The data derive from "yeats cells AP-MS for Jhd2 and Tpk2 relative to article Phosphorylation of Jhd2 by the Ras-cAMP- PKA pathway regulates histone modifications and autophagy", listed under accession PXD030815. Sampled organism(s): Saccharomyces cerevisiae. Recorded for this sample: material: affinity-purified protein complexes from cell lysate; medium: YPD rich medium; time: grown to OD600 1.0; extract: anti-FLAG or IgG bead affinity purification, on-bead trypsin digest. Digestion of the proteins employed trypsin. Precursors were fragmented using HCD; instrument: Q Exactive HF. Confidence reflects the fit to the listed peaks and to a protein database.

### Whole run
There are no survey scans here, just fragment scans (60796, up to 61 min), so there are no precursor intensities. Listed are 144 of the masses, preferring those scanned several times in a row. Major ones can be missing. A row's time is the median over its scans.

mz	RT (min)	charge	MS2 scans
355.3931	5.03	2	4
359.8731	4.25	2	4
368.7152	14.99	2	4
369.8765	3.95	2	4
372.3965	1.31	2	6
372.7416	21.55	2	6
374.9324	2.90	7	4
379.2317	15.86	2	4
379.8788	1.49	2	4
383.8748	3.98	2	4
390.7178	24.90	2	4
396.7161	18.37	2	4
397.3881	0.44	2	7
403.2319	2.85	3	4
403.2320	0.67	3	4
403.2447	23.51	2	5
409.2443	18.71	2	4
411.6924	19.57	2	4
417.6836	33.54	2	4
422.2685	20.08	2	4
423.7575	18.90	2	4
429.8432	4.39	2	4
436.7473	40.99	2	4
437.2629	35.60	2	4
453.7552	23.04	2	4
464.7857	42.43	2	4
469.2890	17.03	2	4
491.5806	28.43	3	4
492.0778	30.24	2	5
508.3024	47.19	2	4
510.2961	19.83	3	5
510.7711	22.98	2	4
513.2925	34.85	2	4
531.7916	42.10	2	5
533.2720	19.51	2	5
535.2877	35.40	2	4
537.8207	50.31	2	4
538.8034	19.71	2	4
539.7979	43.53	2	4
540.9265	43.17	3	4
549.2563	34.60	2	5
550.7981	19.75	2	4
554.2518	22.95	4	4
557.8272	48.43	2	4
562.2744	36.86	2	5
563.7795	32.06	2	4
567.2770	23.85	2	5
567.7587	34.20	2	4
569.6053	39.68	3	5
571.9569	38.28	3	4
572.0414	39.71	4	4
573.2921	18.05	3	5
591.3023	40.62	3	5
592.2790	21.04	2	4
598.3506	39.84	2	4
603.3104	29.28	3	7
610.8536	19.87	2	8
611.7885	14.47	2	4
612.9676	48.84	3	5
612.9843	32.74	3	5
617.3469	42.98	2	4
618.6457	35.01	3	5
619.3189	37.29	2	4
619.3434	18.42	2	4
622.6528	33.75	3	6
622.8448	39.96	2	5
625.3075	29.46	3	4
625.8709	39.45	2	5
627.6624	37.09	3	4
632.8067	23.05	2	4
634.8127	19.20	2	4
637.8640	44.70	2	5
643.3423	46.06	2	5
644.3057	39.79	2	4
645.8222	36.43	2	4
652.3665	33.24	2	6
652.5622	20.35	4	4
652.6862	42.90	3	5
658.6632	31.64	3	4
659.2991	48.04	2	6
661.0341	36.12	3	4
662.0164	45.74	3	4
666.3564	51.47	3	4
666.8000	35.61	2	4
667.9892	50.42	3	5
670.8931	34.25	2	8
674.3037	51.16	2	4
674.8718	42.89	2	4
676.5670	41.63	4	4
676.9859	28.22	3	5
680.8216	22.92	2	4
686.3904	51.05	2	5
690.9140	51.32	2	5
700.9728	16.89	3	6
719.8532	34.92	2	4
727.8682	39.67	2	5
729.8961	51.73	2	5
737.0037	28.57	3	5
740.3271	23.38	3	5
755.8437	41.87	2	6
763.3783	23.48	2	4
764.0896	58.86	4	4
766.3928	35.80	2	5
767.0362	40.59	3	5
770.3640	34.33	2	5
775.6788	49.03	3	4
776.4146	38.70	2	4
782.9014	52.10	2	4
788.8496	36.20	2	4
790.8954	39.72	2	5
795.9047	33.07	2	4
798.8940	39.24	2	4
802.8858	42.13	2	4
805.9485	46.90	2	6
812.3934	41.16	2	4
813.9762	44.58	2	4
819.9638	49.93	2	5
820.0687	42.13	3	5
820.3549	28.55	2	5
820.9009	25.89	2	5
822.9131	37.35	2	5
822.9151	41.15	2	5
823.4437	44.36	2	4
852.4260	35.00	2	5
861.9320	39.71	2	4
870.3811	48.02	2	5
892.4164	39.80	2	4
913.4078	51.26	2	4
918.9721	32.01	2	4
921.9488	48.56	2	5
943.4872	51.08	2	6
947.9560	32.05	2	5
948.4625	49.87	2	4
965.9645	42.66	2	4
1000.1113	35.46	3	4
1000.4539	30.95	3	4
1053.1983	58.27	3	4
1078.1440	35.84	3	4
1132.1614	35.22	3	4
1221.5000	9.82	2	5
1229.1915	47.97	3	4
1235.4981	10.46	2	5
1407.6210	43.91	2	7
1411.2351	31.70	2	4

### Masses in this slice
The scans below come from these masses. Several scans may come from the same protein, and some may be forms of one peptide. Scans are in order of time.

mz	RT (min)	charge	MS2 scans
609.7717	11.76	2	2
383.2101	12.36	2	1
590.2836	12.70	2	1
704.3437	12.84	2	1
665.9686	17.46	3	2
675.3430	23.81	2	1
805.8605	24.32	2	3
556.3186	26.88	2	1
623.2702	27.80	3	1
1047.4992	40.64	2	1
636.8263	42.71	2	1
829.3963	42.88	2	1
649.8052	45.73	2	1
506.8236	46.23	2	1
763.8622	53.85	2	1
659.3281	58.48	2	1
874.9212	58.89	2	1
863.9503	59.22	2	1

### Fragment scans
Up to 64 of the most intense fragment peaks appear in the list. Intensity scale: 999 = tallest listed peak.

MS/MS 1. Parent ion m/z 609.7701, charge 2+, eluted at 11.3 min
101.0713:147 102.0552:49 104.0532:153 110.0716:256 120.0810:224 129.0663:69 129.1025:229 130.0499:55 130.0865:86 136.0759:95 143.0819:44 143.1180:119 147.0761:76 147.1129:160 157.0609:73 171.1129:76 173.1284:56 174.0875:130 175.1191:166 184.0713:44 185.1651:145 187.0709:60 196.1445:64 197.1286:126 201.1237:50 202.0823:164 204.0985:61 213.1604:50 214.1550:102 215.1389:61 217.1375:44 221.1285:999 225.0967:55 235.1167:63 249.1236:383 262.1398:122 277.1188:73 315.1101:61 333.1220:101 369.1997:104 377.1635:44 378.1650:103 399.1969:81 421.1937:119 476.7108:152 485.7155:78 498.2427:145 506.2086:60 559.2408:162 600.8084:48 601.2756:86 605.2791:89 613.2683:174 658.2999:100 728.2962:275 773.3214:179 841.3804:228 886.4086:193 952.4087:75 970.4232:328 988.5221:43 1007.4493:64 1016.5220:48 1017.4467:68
Marked peaks:
m/z 147.1129: y1
m/z 262.1398: y2
m/z 399.1969: y3
m/z 658.2999: y5
m/z 773.3214: y6
m/z 886.4086: y7
m/z 1017.4467: y8
m/z 202.0823: b2
m/z 333.1220: b3
m/z 129.1025: y1-H2O
m/z 130.0865: y1-NH3
m/z 378.1650: y6-H2O^2
m/z 184.0713: b2-H2O
m/z 315.1101: b3-H2O
m/z 174.0875: a2
m/z 104.0532: immonium M
m/z 110.0716: immonium H
Proposed peptide: NSMLDVC[Carbamidomethyl]HDK
Confidence: 90%

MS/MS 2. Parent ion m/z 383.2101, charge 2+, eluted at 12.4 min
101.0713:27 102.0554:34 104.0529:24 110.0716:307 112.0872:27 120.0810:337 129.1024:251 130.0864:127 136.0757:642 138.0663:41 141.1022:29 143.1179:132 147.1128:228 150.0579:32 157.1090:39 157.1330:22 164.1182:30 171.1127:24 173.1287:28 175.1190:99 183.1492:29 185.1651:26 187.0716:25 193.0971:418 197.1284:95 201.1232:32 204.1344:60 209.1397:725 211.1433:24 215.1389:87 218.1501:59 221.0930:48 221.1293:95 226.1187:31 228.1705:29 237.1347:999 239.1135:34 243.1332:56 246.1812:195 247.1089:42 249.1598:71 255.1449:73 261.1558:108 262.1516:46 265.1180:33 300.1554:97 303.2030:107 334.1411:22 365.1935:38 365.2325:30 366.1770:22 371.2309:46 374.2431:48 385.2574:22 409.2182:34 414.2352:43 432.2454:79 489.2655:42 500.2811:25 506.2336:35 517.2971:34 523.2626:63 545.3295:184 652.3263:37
Marked peaks:
m/z 147.1128: y1
m/z 218.1501: y2
m/z 517.2971: y5
m/z 129.1024: y1-H2O
m/z 130.0864: y1-NH3
m/z 201.1232: y2-NH3
m/z 500.2811: y5-NH3
m/z 221.1293: a2
m/z 120.0810: immonium F
Proposed peptide: TFDAIAK
Confidence: 25%
Alternative assignments: TFADLAK (20%); anything else (55%)
The fragments do not clearly separate these candidates.

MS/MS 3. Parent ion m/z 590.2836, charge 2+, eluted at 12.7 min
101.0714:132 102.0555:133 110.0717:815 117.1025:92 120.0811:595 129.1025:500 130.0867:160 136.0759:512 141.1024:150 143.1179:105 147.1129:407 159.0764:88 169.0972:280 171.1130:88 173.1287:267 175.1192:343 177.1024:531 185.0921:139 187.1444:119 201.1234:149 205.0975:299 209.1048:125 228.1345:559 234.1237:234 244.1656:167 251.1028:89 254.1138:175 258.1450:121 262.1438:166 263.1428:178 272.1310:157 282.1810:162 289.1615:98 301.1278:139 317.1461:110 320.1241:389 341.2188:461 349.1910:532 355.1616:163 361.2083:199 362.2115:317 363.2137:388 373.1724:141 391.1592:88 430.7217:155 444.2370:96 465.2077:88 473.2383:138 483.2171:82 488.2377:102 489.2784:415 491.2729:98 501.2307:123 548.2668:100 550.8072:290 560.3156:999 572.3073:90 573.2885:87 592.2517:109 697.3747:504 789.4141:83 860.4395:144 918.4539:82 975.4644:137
Marked peaks:
m/z 147.1129: y1
m/z 548.2668: y5
m/z 789.4141: y7
m/z 918.4539: y8
m/z 391.1592: b3
m/z 129.1025: y1-H2O
m/z 130.0867: y1-NH3
m/z 258.1450: y2-H2O
m/z 373.1724: y3-NH3
m/z 234.1237: a2
m/z 101.0714: immonium Q
m/z 102.0555: immonium E
m/z 120.0811: immonium F
Proposed peptide: NFELQSANEK
Confidence: 90%

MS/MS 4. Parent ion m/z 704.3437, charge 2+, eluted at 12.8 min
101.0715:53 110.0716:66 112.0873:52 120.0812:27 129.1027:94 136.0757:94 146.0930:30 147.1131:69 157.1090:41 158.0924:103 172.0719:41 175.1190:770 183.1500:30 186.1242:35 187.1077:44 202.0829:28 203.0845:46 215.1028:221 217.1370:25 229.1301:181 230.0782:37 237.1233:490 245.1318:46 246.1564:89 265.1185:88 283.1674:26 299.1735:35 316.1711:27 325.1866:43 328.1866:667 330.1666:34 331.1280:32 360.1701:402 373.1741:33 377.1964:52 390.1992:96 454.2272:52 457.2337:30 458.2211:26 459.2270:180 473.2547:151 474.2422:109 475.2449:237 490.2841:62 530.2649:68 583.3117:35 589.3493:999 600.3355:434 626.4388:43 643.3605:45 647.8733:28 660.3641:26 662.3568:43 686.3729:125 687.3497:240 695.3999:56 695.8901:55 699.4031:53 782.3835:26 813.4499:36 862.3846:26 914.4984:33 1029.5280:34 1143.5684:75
Marked peaks:
m/z 147.1131: y1
m/z 390.1992: y3
m/z 600.3355: y5
m/z 699.4031: y6
m/z 813.4499: y7
m/z 914.4984: y8
m/z 1029.5280: y9
m/z 1143.5684: y10
m/z 265.1185: b2
m/z 129.1027: y1-H2O
m/z 373.1741: y3-NH3
m/z 583.3117: y5-NH3
m/z 237.1233: a2
m/z 325.1866: internal PIN
m/z 331.1280: internal NDT
m/z 454.2272: internal PINE
m/z 136.0757: immonium Y
Proposed peptide: TYNDTNVPINEK
Confidence: 99%

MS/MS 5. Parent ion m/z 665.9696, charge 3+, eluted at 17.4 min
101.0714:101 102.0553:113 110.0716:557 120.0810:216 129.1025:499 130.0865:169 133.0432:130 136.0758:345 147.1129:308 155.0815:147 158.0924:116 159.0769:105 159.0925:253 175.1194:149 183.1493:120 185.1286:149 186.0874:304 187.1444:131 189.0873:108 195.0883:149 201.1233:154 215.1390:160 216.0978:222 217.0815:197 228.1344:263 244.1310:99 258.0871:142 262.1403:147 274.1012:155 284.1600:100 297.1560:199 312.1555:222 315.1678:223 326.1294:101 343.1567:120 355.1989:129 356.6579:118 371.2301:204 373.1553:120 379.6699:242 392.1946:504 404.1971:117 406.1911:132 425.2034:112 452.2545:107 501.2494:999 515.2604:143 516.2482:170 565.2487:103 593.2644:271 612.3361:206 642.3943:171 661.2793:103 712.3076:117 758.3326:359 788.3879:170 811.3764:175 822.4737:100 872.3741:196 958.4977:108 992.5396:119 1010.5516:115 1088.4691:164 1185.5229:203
Marked peaks:
m/z 147.1129: y1
m/z 262.1403: y2
m/z 425.2034: y3
m/z 1088.4691: y8
m/z 1185.5229: y9
m/z 593.2644: y9^2
m/z 195.0883: b2
m/z 326.1294: b3
m/z 712.3076: b6
m/z 356.6579: b6^2
m/z 811.3764: b7
m/z 406.1911: b7^2
m/z 129.1025: y1-H2O
m/z 130.0865: y1-NH3
m/z 244.1310: y2-H2O
m/z 101.0714: immonium Q
m/z 102.0553: immonium E
m/z 110.0716: immonium H
m/z 136.0758: immonium Y
m/z 159.0925: immonium W
Proposed peptide: HGMKEEVPGWQEYYDK
Confidence: 99%
Likely also present: KLEPSGPISTINPC[Carbamidomethyl]PPC[Carbamidomethyl]K [z=3] - b3 371.2301, y3 404.1971, y4 501.2494, b6 612.3361, y5 661.2793, y6 758.3326, b8 822.4737, y7 872.3741, b10 1010.5516

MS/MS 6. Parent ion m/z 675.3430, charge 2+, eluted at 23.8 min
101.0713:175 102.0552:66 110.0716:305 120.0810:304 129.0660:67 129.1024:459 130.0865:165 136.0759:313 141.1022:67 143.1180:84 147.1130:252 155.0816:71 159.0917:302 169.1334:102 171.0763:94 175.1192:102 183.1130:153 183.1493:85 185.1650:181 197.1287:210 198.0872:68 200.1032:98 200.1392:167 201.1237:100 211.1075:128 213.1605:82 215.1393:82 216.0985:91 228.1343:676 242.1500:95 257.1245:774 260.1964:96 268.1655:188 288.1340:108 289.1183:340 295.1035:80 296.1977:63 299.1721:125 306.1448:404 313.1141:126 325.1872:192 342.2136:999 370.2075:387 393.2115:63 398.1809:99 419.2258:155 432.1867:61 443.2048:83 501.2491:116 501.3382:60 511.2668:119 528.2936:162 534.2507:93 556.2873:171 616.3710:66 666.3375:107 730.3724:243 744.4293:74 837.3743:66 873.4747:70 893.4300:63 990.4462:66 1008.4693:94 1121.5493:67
Marked peaks:
m/z 147.1130: y1
m/z 260.1964: y2
m/z 501.3382: y4
m/z 616.3710: y5
m/z 744.4293: y6
m/z 873.4747: y7
m/z 216.0985: b2
m/z 129.1024: y1-H2O
m/z 130.0865: y1-NH3
m/z 198.0872: b2-H2O
m/z 313.1141: b3-NH3
m/z 101.0713: a1
m/z 666.3375: precursor-H2O^2
m/z 102.0552: immonium E
m/z 120.0810: immonium F
Proposed peptide: QSNFEQDLQLK
Confidence: 90%

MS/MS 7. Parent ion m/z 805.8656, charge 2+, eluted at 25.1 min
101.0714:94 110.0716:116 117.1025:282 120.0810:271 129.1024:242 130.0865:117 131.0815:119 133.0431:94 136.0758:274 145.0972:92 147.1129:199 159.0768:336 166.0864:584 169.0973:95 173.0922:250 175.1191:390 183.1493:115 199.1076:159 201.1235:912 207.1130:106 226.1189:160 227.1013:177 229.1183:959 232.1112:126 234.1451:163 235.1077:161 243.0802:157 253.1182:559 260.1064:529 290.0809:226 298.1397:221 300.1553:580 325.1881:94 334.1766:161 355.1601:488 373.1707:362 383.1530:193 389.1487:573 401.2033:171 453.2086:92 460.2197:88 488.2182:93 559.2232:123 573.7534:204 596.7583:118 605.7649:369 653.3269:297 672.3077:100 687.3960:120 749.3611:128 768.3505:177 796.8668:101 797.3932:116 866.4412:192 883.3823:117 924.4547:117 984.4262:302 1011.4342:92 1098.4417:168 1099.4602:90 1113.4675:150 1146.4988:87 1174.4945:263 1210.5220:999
Marked peaks:
m/z 175.1191: y1
m/z 453.2086: y3
m/z 653.3269: y5
m/z 768.3505: y6
m/z 883.3823: y7
m/z 984.4262: y8
m/z 1113.4675: y9
m/z 1210.5220: y10
m/z 605.7649: y10^2
m/z 229.1183: b2
m/z 300.1553: b3
m/z 401.2033: b4
m/z 596.7583: y10-H2O^2
m/z 201.1235: a2
m/z 136.0758: immonium Y
Proposed peptide: DIATPETDDSIYDR
Confidence: 99%

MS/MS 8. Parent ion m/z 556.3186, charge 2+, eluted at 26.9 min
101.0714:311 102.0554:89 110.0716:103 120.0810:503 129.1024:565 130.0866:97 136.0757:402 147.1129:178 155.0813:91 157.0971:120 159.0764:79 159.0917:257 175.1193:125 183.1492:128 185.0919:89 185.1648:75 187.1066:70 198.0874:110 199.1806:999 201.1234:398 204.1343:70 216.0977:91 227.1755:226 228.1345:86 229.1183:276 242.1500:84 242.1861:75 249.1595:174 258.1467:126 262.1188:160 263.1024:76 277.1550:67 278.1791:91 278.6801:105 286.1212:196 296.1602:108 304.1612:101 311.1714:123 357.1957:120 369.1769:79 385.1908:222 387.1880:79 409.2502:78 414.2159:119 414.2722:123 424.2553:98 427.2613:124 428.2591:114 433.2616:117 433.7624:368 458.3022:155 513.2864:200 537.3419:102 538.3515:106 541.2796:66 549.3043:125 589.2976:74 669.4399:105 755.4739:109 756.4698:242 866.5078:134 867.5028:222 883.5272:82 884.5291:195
Marked peaks: nothing assigned
Proposed peptide: unidentified

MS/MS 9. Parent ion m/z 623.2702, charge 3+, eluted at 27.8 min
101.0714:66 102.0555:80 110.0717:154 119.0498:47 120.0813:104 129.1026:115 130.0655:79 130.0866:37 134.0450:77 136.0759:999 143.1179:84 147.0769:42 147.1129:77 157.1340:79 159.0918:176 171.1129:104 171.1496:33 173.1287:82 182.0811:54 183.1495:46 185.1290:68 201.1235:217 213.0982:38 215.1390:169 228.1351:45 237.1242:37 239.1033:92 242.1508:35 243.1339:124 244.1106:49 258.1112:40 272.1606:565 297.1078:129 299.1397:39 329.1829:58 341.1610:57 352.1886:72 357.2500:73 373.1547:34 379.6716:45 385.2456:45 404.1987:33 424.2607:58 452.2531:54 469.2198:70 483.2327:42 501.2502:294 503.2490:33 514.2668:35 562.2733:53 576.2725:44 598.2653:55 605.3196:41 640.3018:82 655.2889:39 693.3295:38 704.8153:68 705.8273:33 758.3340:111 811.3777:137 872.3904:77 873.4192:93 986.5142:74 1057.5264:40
Against scan 5, the neutral mass is about 128.10 Da lighter. Recurring here: that scan's b7. Shifted by that mass: that scan's y2 to 134.0450 (y1 here), y3 to 297.1078 (y2 here).
Marked peaks:
m/z 134.0450: y1
m/z 297.1078: y2
m/z 811.3777: b7
m/z 483.2327: b9^2
m/z 576.2725: b10^2
m/z 640.3018: b11^2
m/z 704.8153: b12^2
m/z 341.1610: internal PGW
m/z 469.2198: internal PGWQ
m/z 598.2653: internal PGWQE
m/z 101.0714: immonium Q
m/z 102.0555: immonium E
m/z 110.0717: immonium H
m/z 136.0759: immonium Y
m/z 159.0918: immonium W
Proposed peptide: HGMKEEVPGWQEYYD
Confidence: 85%
Alternative assignments: anything else (15%)

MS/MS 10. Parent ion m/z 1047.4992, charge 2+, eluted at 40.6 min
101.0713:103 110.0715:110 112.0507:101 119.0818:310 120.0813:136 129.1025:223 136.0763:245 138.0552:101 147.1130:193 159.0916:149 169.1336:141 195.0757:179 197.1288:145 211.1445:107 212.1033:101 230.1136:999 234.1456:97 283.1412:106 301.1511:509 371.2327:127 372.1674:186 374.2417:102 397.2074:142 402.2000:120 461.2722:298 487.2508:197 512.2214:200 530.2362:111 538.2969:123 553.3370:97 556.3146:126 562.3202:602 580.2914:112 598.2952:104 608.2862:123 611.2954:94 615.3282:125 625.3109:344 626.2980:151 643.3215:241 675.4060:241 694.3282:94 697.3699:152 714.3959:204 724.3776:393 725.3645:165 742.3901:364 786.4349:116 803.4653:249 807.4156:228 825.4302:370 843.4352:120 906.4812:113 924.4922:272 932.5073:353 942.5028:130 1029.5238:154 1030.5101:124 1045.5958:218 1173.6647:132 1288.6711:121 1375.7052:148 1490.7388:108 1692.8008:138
Marked peaks:
m/z 147.1130: y1
m/z 374.2417: y3
m/z 461.2722: y4
m/z 562.3202: y5
m/z 675.4060: y6
m/z 803.4653: y7
m/z 932.5073: y8
m/z 1045.5958: y9
m/z 1173.6647: y10
m/z 1288.6711: y11
m/z 1375.7052: y12
m/z 1490.7388: y13
m/z 1692.8008: y15
m/z 230.1136: b2
m/z 301.1511: b3
m/z 402.2000: b4
m/z 129.1025: y1-H2O
m/z 786.4349: y7-NH3
m/z 212.1033: b2-H2O
m/z 283.1412: b3-H2O
m/z 101.0713: immonium Q
Proposed peptide: TQATSDDSDQLEQITSNLK
Confidence: 99%

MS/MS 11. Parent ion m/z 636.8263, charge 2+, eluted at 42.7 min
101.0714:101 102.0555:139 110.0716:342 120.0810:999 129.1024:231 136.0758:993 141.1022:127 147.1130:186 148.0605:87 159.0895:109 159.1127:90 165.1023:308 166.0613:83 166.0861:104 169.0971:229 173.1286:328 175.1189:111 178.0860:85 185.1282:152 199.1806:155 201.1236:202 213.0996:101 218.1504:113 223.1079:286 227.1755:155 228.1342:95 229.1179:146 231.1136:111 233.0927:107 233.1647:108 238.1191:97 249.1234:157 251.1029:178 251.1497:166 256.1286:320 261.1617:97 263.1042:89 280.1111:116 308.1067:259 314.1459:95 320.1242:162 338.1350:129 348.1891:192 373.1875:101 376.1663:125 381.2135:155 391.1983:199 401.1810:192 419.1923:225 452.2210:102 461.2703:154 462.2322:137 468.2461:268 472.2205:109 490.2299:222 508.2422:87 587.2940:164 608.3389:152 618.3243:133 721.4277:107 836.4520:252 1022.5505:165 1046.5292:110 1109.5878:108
Marked peaks:
m/z 147.1130: y1
m/z 348.1891: y4
m/z 461.2703: y5
m/z 608.3389: y6
m/z 721.4277: y7
m/z 836.4520: y8
m/z 1022.5505: y10
m/z 1109.5878: y11
m/z 251.1029: b2
m/z 338.1350: b3
m/z 129.1024: y1-H2O
m/z 233.0927: b2-H2O
m/z 320.1242: b3-H2O
m/z 419.1923: b4-H2O
m/z 223.1079: a2
m/z 228.1342: internal LGG
m/z 120.0810: immonium F
m/z 136.0758: immonium Y
Proposed peptide: YSSVDLFLGGSK
Confidence: 99%

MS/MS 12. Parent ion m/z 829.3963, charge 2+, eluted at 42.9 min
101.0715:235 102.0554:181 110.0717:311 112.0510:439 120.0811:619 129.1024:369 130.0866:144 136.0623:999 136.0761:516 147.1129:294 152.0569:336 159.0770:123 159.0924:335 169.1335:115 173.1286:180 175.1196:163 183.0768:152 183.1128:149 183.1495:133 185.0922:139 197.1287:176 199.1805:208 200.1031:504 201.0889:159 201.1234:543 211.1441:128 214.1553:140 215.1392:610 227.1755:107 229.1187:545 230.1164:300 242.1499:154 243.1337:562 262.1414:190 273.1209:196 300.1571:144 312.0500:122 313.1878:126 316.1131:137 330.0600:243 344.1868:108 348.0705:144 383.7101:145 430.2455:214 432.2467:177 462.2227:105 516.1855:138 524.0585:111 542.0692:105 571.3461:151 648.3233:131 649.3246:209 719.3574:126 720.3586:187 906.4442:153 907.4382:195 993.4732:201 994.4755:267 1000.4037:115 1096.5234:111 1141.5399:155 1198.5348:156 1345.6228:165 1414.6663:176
Marked peaks:
m/z 175.1196: y1
m/z 430.2455: y4
m/z 1141.5399: y10
m/z 1198.5348: y11
m/z 1345.6228: y12
m/z 200.1031: b2
m/z 313.1878: b3
m/z 183.0768: b2-NH3
m/z 101.0715: immonium Q
m/z 102.0554: immonium E
m/z 120.0811: immonium F
m/z 136.0761: immonium Y
Proposed peptide: AQIFGSYNAFEPASR
Confidence: 60%
Alternative assignments: anything else (40%)

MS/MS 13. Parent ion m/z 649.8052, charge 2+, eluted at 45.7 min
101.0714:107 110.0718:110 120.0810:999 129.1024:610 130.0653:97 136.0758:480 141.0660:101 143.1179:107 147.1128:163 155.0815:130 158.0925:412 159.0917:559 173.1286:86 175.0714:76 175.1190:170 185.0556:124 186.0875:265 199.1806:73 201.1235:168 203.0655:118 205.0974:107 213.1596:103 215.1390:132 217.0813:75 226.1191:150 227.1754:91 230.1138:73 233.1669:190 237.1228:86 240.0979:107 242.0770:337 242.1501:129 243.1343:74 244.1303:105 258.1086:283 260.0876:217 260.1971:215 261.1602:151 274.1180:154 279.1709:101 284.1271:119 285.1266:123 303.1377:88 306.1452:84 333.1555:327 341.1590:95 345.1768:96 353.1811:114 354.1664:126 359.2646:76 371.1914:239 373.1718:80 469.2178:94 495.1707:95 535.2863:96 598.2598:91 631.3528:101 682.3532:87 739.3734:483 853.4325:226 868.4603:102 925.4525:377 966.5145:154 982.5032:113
Marked peaks:
m/z 260.1971: y2
m/z 155.0815: b2
m/z 341.1590: b3
m/z 469.2178: b4
m/z 598.2598: b5
m/z 101.0714: immonium Q
m/z 136.0758: immonium Y
m/z 159.0917: immonium W
Proposed peptide: PGWQEYYDKL
Confidence: 60%
Alternative assignments: anything else (40%)

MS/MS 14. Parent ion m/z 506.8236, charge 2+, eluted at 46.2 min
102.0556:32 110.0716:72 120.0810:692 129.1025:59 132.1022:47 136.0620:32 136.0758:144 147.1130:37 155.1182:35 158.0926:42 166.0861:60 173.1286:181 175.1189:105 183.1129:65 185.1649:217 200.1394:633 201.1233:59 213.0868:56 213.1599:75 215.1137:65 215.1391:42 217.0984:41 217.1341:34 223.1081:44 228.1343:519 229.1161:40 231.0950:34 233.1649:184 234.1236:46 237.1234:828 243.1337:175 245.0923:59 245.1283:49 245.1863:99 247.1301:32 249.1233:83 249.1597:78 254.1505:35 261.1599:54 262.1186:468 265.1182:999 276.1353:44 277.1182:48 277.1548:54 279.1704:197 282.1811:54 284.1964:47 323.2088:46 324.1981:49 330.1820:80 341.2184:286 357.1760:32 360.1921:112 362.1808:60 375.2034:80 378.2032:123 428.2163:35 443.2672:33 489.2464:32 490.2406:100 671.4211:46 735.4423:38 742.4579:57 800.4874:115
Marked peaks:
m/z 147.1130: y1
m/z 800.4874: y7
m/z 213.1599: b2
m/z 284.1964: b3
m/z 129.1025: y1-H2O
m/z 735.4423: b7-H2O
m/z 185.1649: a2
m/z 102.0556: immonium E
Proposed peptide: IVALENILK
Confidence: 90%

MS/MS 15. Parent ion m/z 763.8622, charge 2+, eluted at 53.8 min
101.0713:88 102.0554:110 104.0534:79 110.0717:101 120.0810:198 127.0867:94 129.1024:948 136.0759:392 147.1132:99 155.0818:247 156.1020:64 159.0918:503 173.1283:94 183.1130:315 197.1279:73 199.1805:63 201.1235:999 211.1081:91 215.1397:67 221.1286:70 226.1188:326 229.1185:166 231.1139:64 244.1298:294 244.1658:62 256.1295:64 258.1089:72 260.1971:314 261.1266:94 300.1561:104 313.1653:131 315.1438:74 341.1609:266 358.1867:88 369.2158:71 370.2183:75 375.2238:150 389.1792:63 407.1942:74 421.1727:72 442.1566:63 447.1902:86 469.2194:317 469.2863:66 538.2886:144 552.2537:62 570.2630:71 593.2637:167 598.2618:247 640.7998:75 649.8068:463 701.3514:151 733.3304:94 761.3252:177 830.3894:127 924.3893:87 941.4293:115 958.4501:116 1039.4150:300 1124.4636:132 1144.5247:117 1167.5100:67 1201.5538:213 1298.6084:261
Marked peaks:
m/z 260.1971: y2
m/z 375.2238: y3
m/z 538.2886: y4
m/z 701.3514: y5
m/z 830.3894: y6
m/z 958.4501: y7
m/z 1144.5247: y8
m/z 1201.5538: y9
m/z 1298.6084: y10
m/z 649.8068: y10^2
m/z 229.1185: b2
m/z 941.4293: y7-NH3
m/z 640.7998: y10-H2O^2
m/z 211.1081: b2-H2O
m/z 102.0554: a1
m/z 201.1235: a2
m/z 127.0867: internal PG-CO
m/z 155.0818: internal PG
m/z 197.1279: internal VP
m/z 244.1298: internal DK
m/z 258.1089: internal QE
m/z 315.1438: internal WQ
m/z 341.1609: internal PGW
m/z 407.1942: internal YDK
m/z 421.1727: internal QEY
m/z 469.2194: internal PGWQ
m/z 598.2618: internal PGWQE
m/z 761.3252: internal PGWQEY
m/z 101.0713: immonium Q
m/z 136.0759: immonium Y
m/z 159.0918: immonium W
Proposed peptide: EVPGWQEYYDKL
Confidence: 99%

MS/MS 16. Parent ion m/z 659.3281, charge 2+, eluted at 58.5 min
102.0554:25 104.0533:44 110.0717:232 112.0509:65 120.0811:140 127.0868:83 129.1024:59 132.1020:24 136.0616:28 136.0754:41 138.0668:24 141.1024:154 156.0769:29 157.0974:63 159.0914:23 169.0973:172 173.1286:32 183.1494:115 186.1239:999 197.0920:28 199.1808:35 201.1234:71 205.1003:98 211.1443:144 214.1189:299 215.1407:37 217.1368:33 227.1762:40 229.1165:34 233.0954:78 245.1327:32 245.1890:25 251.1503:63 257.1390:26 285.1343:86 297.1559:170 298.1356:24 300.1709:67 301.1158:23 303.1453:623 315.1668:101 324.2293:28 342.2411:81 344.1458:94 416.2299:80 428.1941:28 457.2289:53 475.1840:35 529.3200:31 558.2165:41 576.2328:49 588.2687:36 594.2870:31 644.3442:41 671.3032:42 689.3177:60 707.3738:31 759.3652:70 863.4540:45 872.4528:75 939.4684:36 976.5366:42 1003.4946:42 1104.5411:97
Marked peaks:
m/z 303.1453: y2
m/z 416.2299: y3
m/z 644.3442: y5
m/z 759.3652: y6
m/z 872.4528: y7
m/z 1003.4946: y8
m/z 1104.5411: y9
m/z 214.1189: b2
m/z 315.1668: b3
m/z 285.1343: y2-H2O
m/z 197.0920: b2-NH3
m/z 297.1559: b3-H2O
m/z 428.1941: b4-H2O
m/z 186.1239: a2
m/z 173.1286: internal VT-CO
m/z 199.1808: internal LI-CO
m/z 201.1234: internal VT
m/z 205.1003: internal TM-CO
m/z 217.1368: internal MI-CO
m/z 227.1762: internal LI
m/z 229.1165: internal ID
m/z 233.0954: internal TM
m/z 245.1327: internal MI
m/z 251.1503: internal IH
m/z 344.1458: internal IDD
m/z 457.2289: internal IDDL
m/z 475.1840: internal MIDD
m/z 104.0533: immonium M
m/z 110.0717: immonium H
m/z 120.0811: immonium F
Proposed peptide: NVTMIDDLIHF
Confidence: 99%

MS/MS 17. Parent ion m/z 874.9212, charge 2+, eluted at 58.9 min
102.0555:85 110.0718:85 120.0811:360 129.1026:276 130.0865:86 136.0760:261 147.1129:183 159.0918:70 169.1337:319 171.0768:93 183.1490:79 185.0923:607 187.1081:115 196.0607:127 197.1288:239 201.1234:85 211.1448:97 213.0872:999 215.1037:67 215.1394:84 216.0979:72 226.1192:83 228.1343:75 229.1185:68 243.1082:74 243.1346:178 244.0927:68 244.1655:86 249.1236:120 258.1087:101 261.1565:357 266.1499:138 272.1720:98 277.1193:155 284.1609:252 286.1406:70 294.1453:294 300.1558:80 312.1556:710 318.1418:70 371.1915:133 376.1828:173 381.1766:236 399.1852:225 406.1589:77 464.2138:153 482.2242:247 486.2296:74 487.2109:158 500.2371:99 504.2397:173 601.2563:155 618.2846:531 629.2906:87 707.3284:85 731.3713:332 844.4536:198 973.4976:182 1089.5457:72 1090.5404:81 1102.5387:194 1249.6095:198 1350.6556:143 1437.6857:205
Marked peaks:
m/z 147.1129: y1
m/z 261.1565: y2
m/z 376.1828: y3
m/z 504.2397: y4
m/z 618.2846: y5
m/z 731.3713: y6
m/z 844.4536: y7
m/z 973.4976: y8
m/z 1102.5387: y9
m/z 1249.6095: y10
m/z 1350.6556: y11
m/z 1437.6857: y12
m/z 213.0872: b2
m/z 312.1556: b3
m/z 399.1852: b4
m/z 500.2371: b5
m/z 129.1026: y1-H2O
m/z 130.0865: y1-NH3
m/z 486.2296: y4-H2O
m/z 487.2109: y4-NH3
m/z 601.2563: y5-NH3
m/z 294.1453: b3-H2O
m/z 381.1766: b4-H2O
m/z 482.2242: b5-H2O
m/z 629.2906: b6-H2O
m/z 185.0923: a2
m/z 284.1609: a3
m/z 371.1915: a4
m/z 169.1337: internal PV-CO
m/z 187.1081: internal VS
m/z 197.1288: internal PV
m/z 215.1394: internal EL-CO
m/z 216.0979: internal QD-CO
m/z 228.1343: internal LN
m/z 243.1082: internal NQ
m/z 243.1346: internal EL
m/z 244.0927: internal QD
m/z 249.1236: internal TF
m/z 277.1193: internal FE
m/z 406.1589: internal FEE
m/z 102.0555: immonium E
m/z 120.0811: immonium F
Proposed peptide: DPVSTFEELLNQDNK
Confidence: 99%

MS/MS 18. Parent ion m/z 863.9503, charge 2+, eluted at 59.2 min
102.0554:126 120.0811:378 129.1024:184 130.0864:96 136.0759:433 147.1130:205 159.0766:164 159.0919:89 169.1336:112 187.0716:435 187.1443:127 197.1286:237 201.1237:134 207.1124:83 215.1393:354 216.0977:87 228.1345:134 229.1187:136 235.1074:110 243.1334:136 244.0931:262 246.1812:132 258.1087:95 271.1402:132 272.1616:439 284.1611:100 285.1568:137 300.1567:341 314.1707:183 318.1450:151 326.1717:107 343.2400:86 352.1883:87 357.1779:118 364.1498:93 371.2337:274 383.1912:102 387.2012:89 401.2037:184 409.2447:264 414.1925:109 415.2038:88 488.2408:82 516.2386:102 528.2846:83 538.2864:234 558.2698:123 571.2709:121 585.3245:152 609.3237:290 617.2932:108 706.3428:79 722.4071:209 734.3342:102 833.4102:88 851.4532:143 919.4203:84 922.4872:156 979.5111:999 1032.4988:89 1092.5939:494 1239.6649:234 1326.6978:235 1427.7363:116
Marked peaks:
m/z 147.1130: y1
m/z 246.1812: y2
m/z 409.2447: y3
m/z 538.2864: y4
m/z 609.3237: y5
m/z 722.4071: y6
m/z 851.4532: y7
m/z 922.4872: y8
m/z 979.5111: y9
m/z 1092.5939: y10
m/z 1239.6649: y11
m/z 1326.6978: y12
m/z 1427.7363: y13
m/z 187.0716: b2
m/z 300.1567: b3
m/z 401.2037: b4
m/z 488.2408: b5
m/z 129.1024: y1-H2O
m/z 130.0864: y1-NH3
m/z 383.1912: b4-H2O
m/z 617.2932: b6-H2O
m/z 159.0766: a2
m/z 272.1616: a3
m/z 187.1443: internal LT-CO
m/z 197.1286: internal LT-H2O
m/z 207.1124: internal SF-CO
m/z 215.1393: internal LT
m/z 235.1074: internal SF
m/z 243.1334: internal EL
m/z 258.1087: internal GAE
m/z 314.1707: internal AEI
m/z 364.1498: internal AEY
m/z 102.0554: immonium E
m/z 120.0811: immonium F
m/z 136.0759: immonium Y
Proposed peptide: GELTSFLGAEIAEYVK
Confidence: 99%

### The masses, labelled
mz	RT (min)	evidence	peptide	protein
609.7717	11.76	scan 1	NSMLDVC[Carbamidomethyl]HDK	GSH1
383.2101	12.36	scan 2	TFDAIAK (only a guess)	GPP2, if the peptide is right
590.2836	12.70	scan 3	NFELQSANEK	IMH1
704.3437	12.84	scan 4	TYNDTNVPINEK	GSH1
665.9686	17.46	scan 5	HGMKEEVPGWQEYYDK	EFT1
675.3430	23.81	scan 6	QSNFEQDLQLK	TRM11
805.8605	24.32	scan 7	DIATPETDDSIYDR	GSH1
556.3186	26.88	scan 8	unlabelled	-
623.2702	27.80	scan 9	HGMKEEVPGWQEYYD	EFT1
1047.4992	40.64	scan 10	TQATSDDSDQLEQITSNLK	IMH1
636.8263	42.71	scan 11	YSSVDLFLGGSK	GSH1
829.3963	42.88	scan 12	AQIFGSYNAFEPASR (uncertain)	COR1, if the peptide is right
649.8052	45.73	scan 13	PGWQEYYDKL (uncertain)	EFT1, if the peptide is right
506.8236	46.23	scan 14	IVALENILK	IMH1
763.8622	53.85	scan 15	EVPGWQEYYDKL	EFT1
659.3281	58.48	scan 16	NVTMIDDLIHF	COR1
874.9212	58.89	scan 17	DPVSTFEELLNQDNK	GSH1
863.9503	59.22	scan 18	GELTSFLGAEIAEYVK	GSH1

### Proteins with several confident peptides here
- Scans 1, 4, 7, 11, 17 and 18: 6 peptides of Glutamate--cysteine ligase (GSH1, P32477). These scans cover residues 64-73, 221-234, 362-373, 378-389, 417-431 and 653-668 of its 678 residues.
- Scans 3, 10 and 14: 3 peptides of Golgin IMH1 (IMH1, Q06704). These scans cover residues 185-193, 744-762 and 772-781 of its 911 residues.
- Scans 5, 9 and 15: 3 peptides of Elongation factor 2 (EFT1, P32324). These scans cover residues 826-842 of its 842 residues. Scan 13 may belong here too.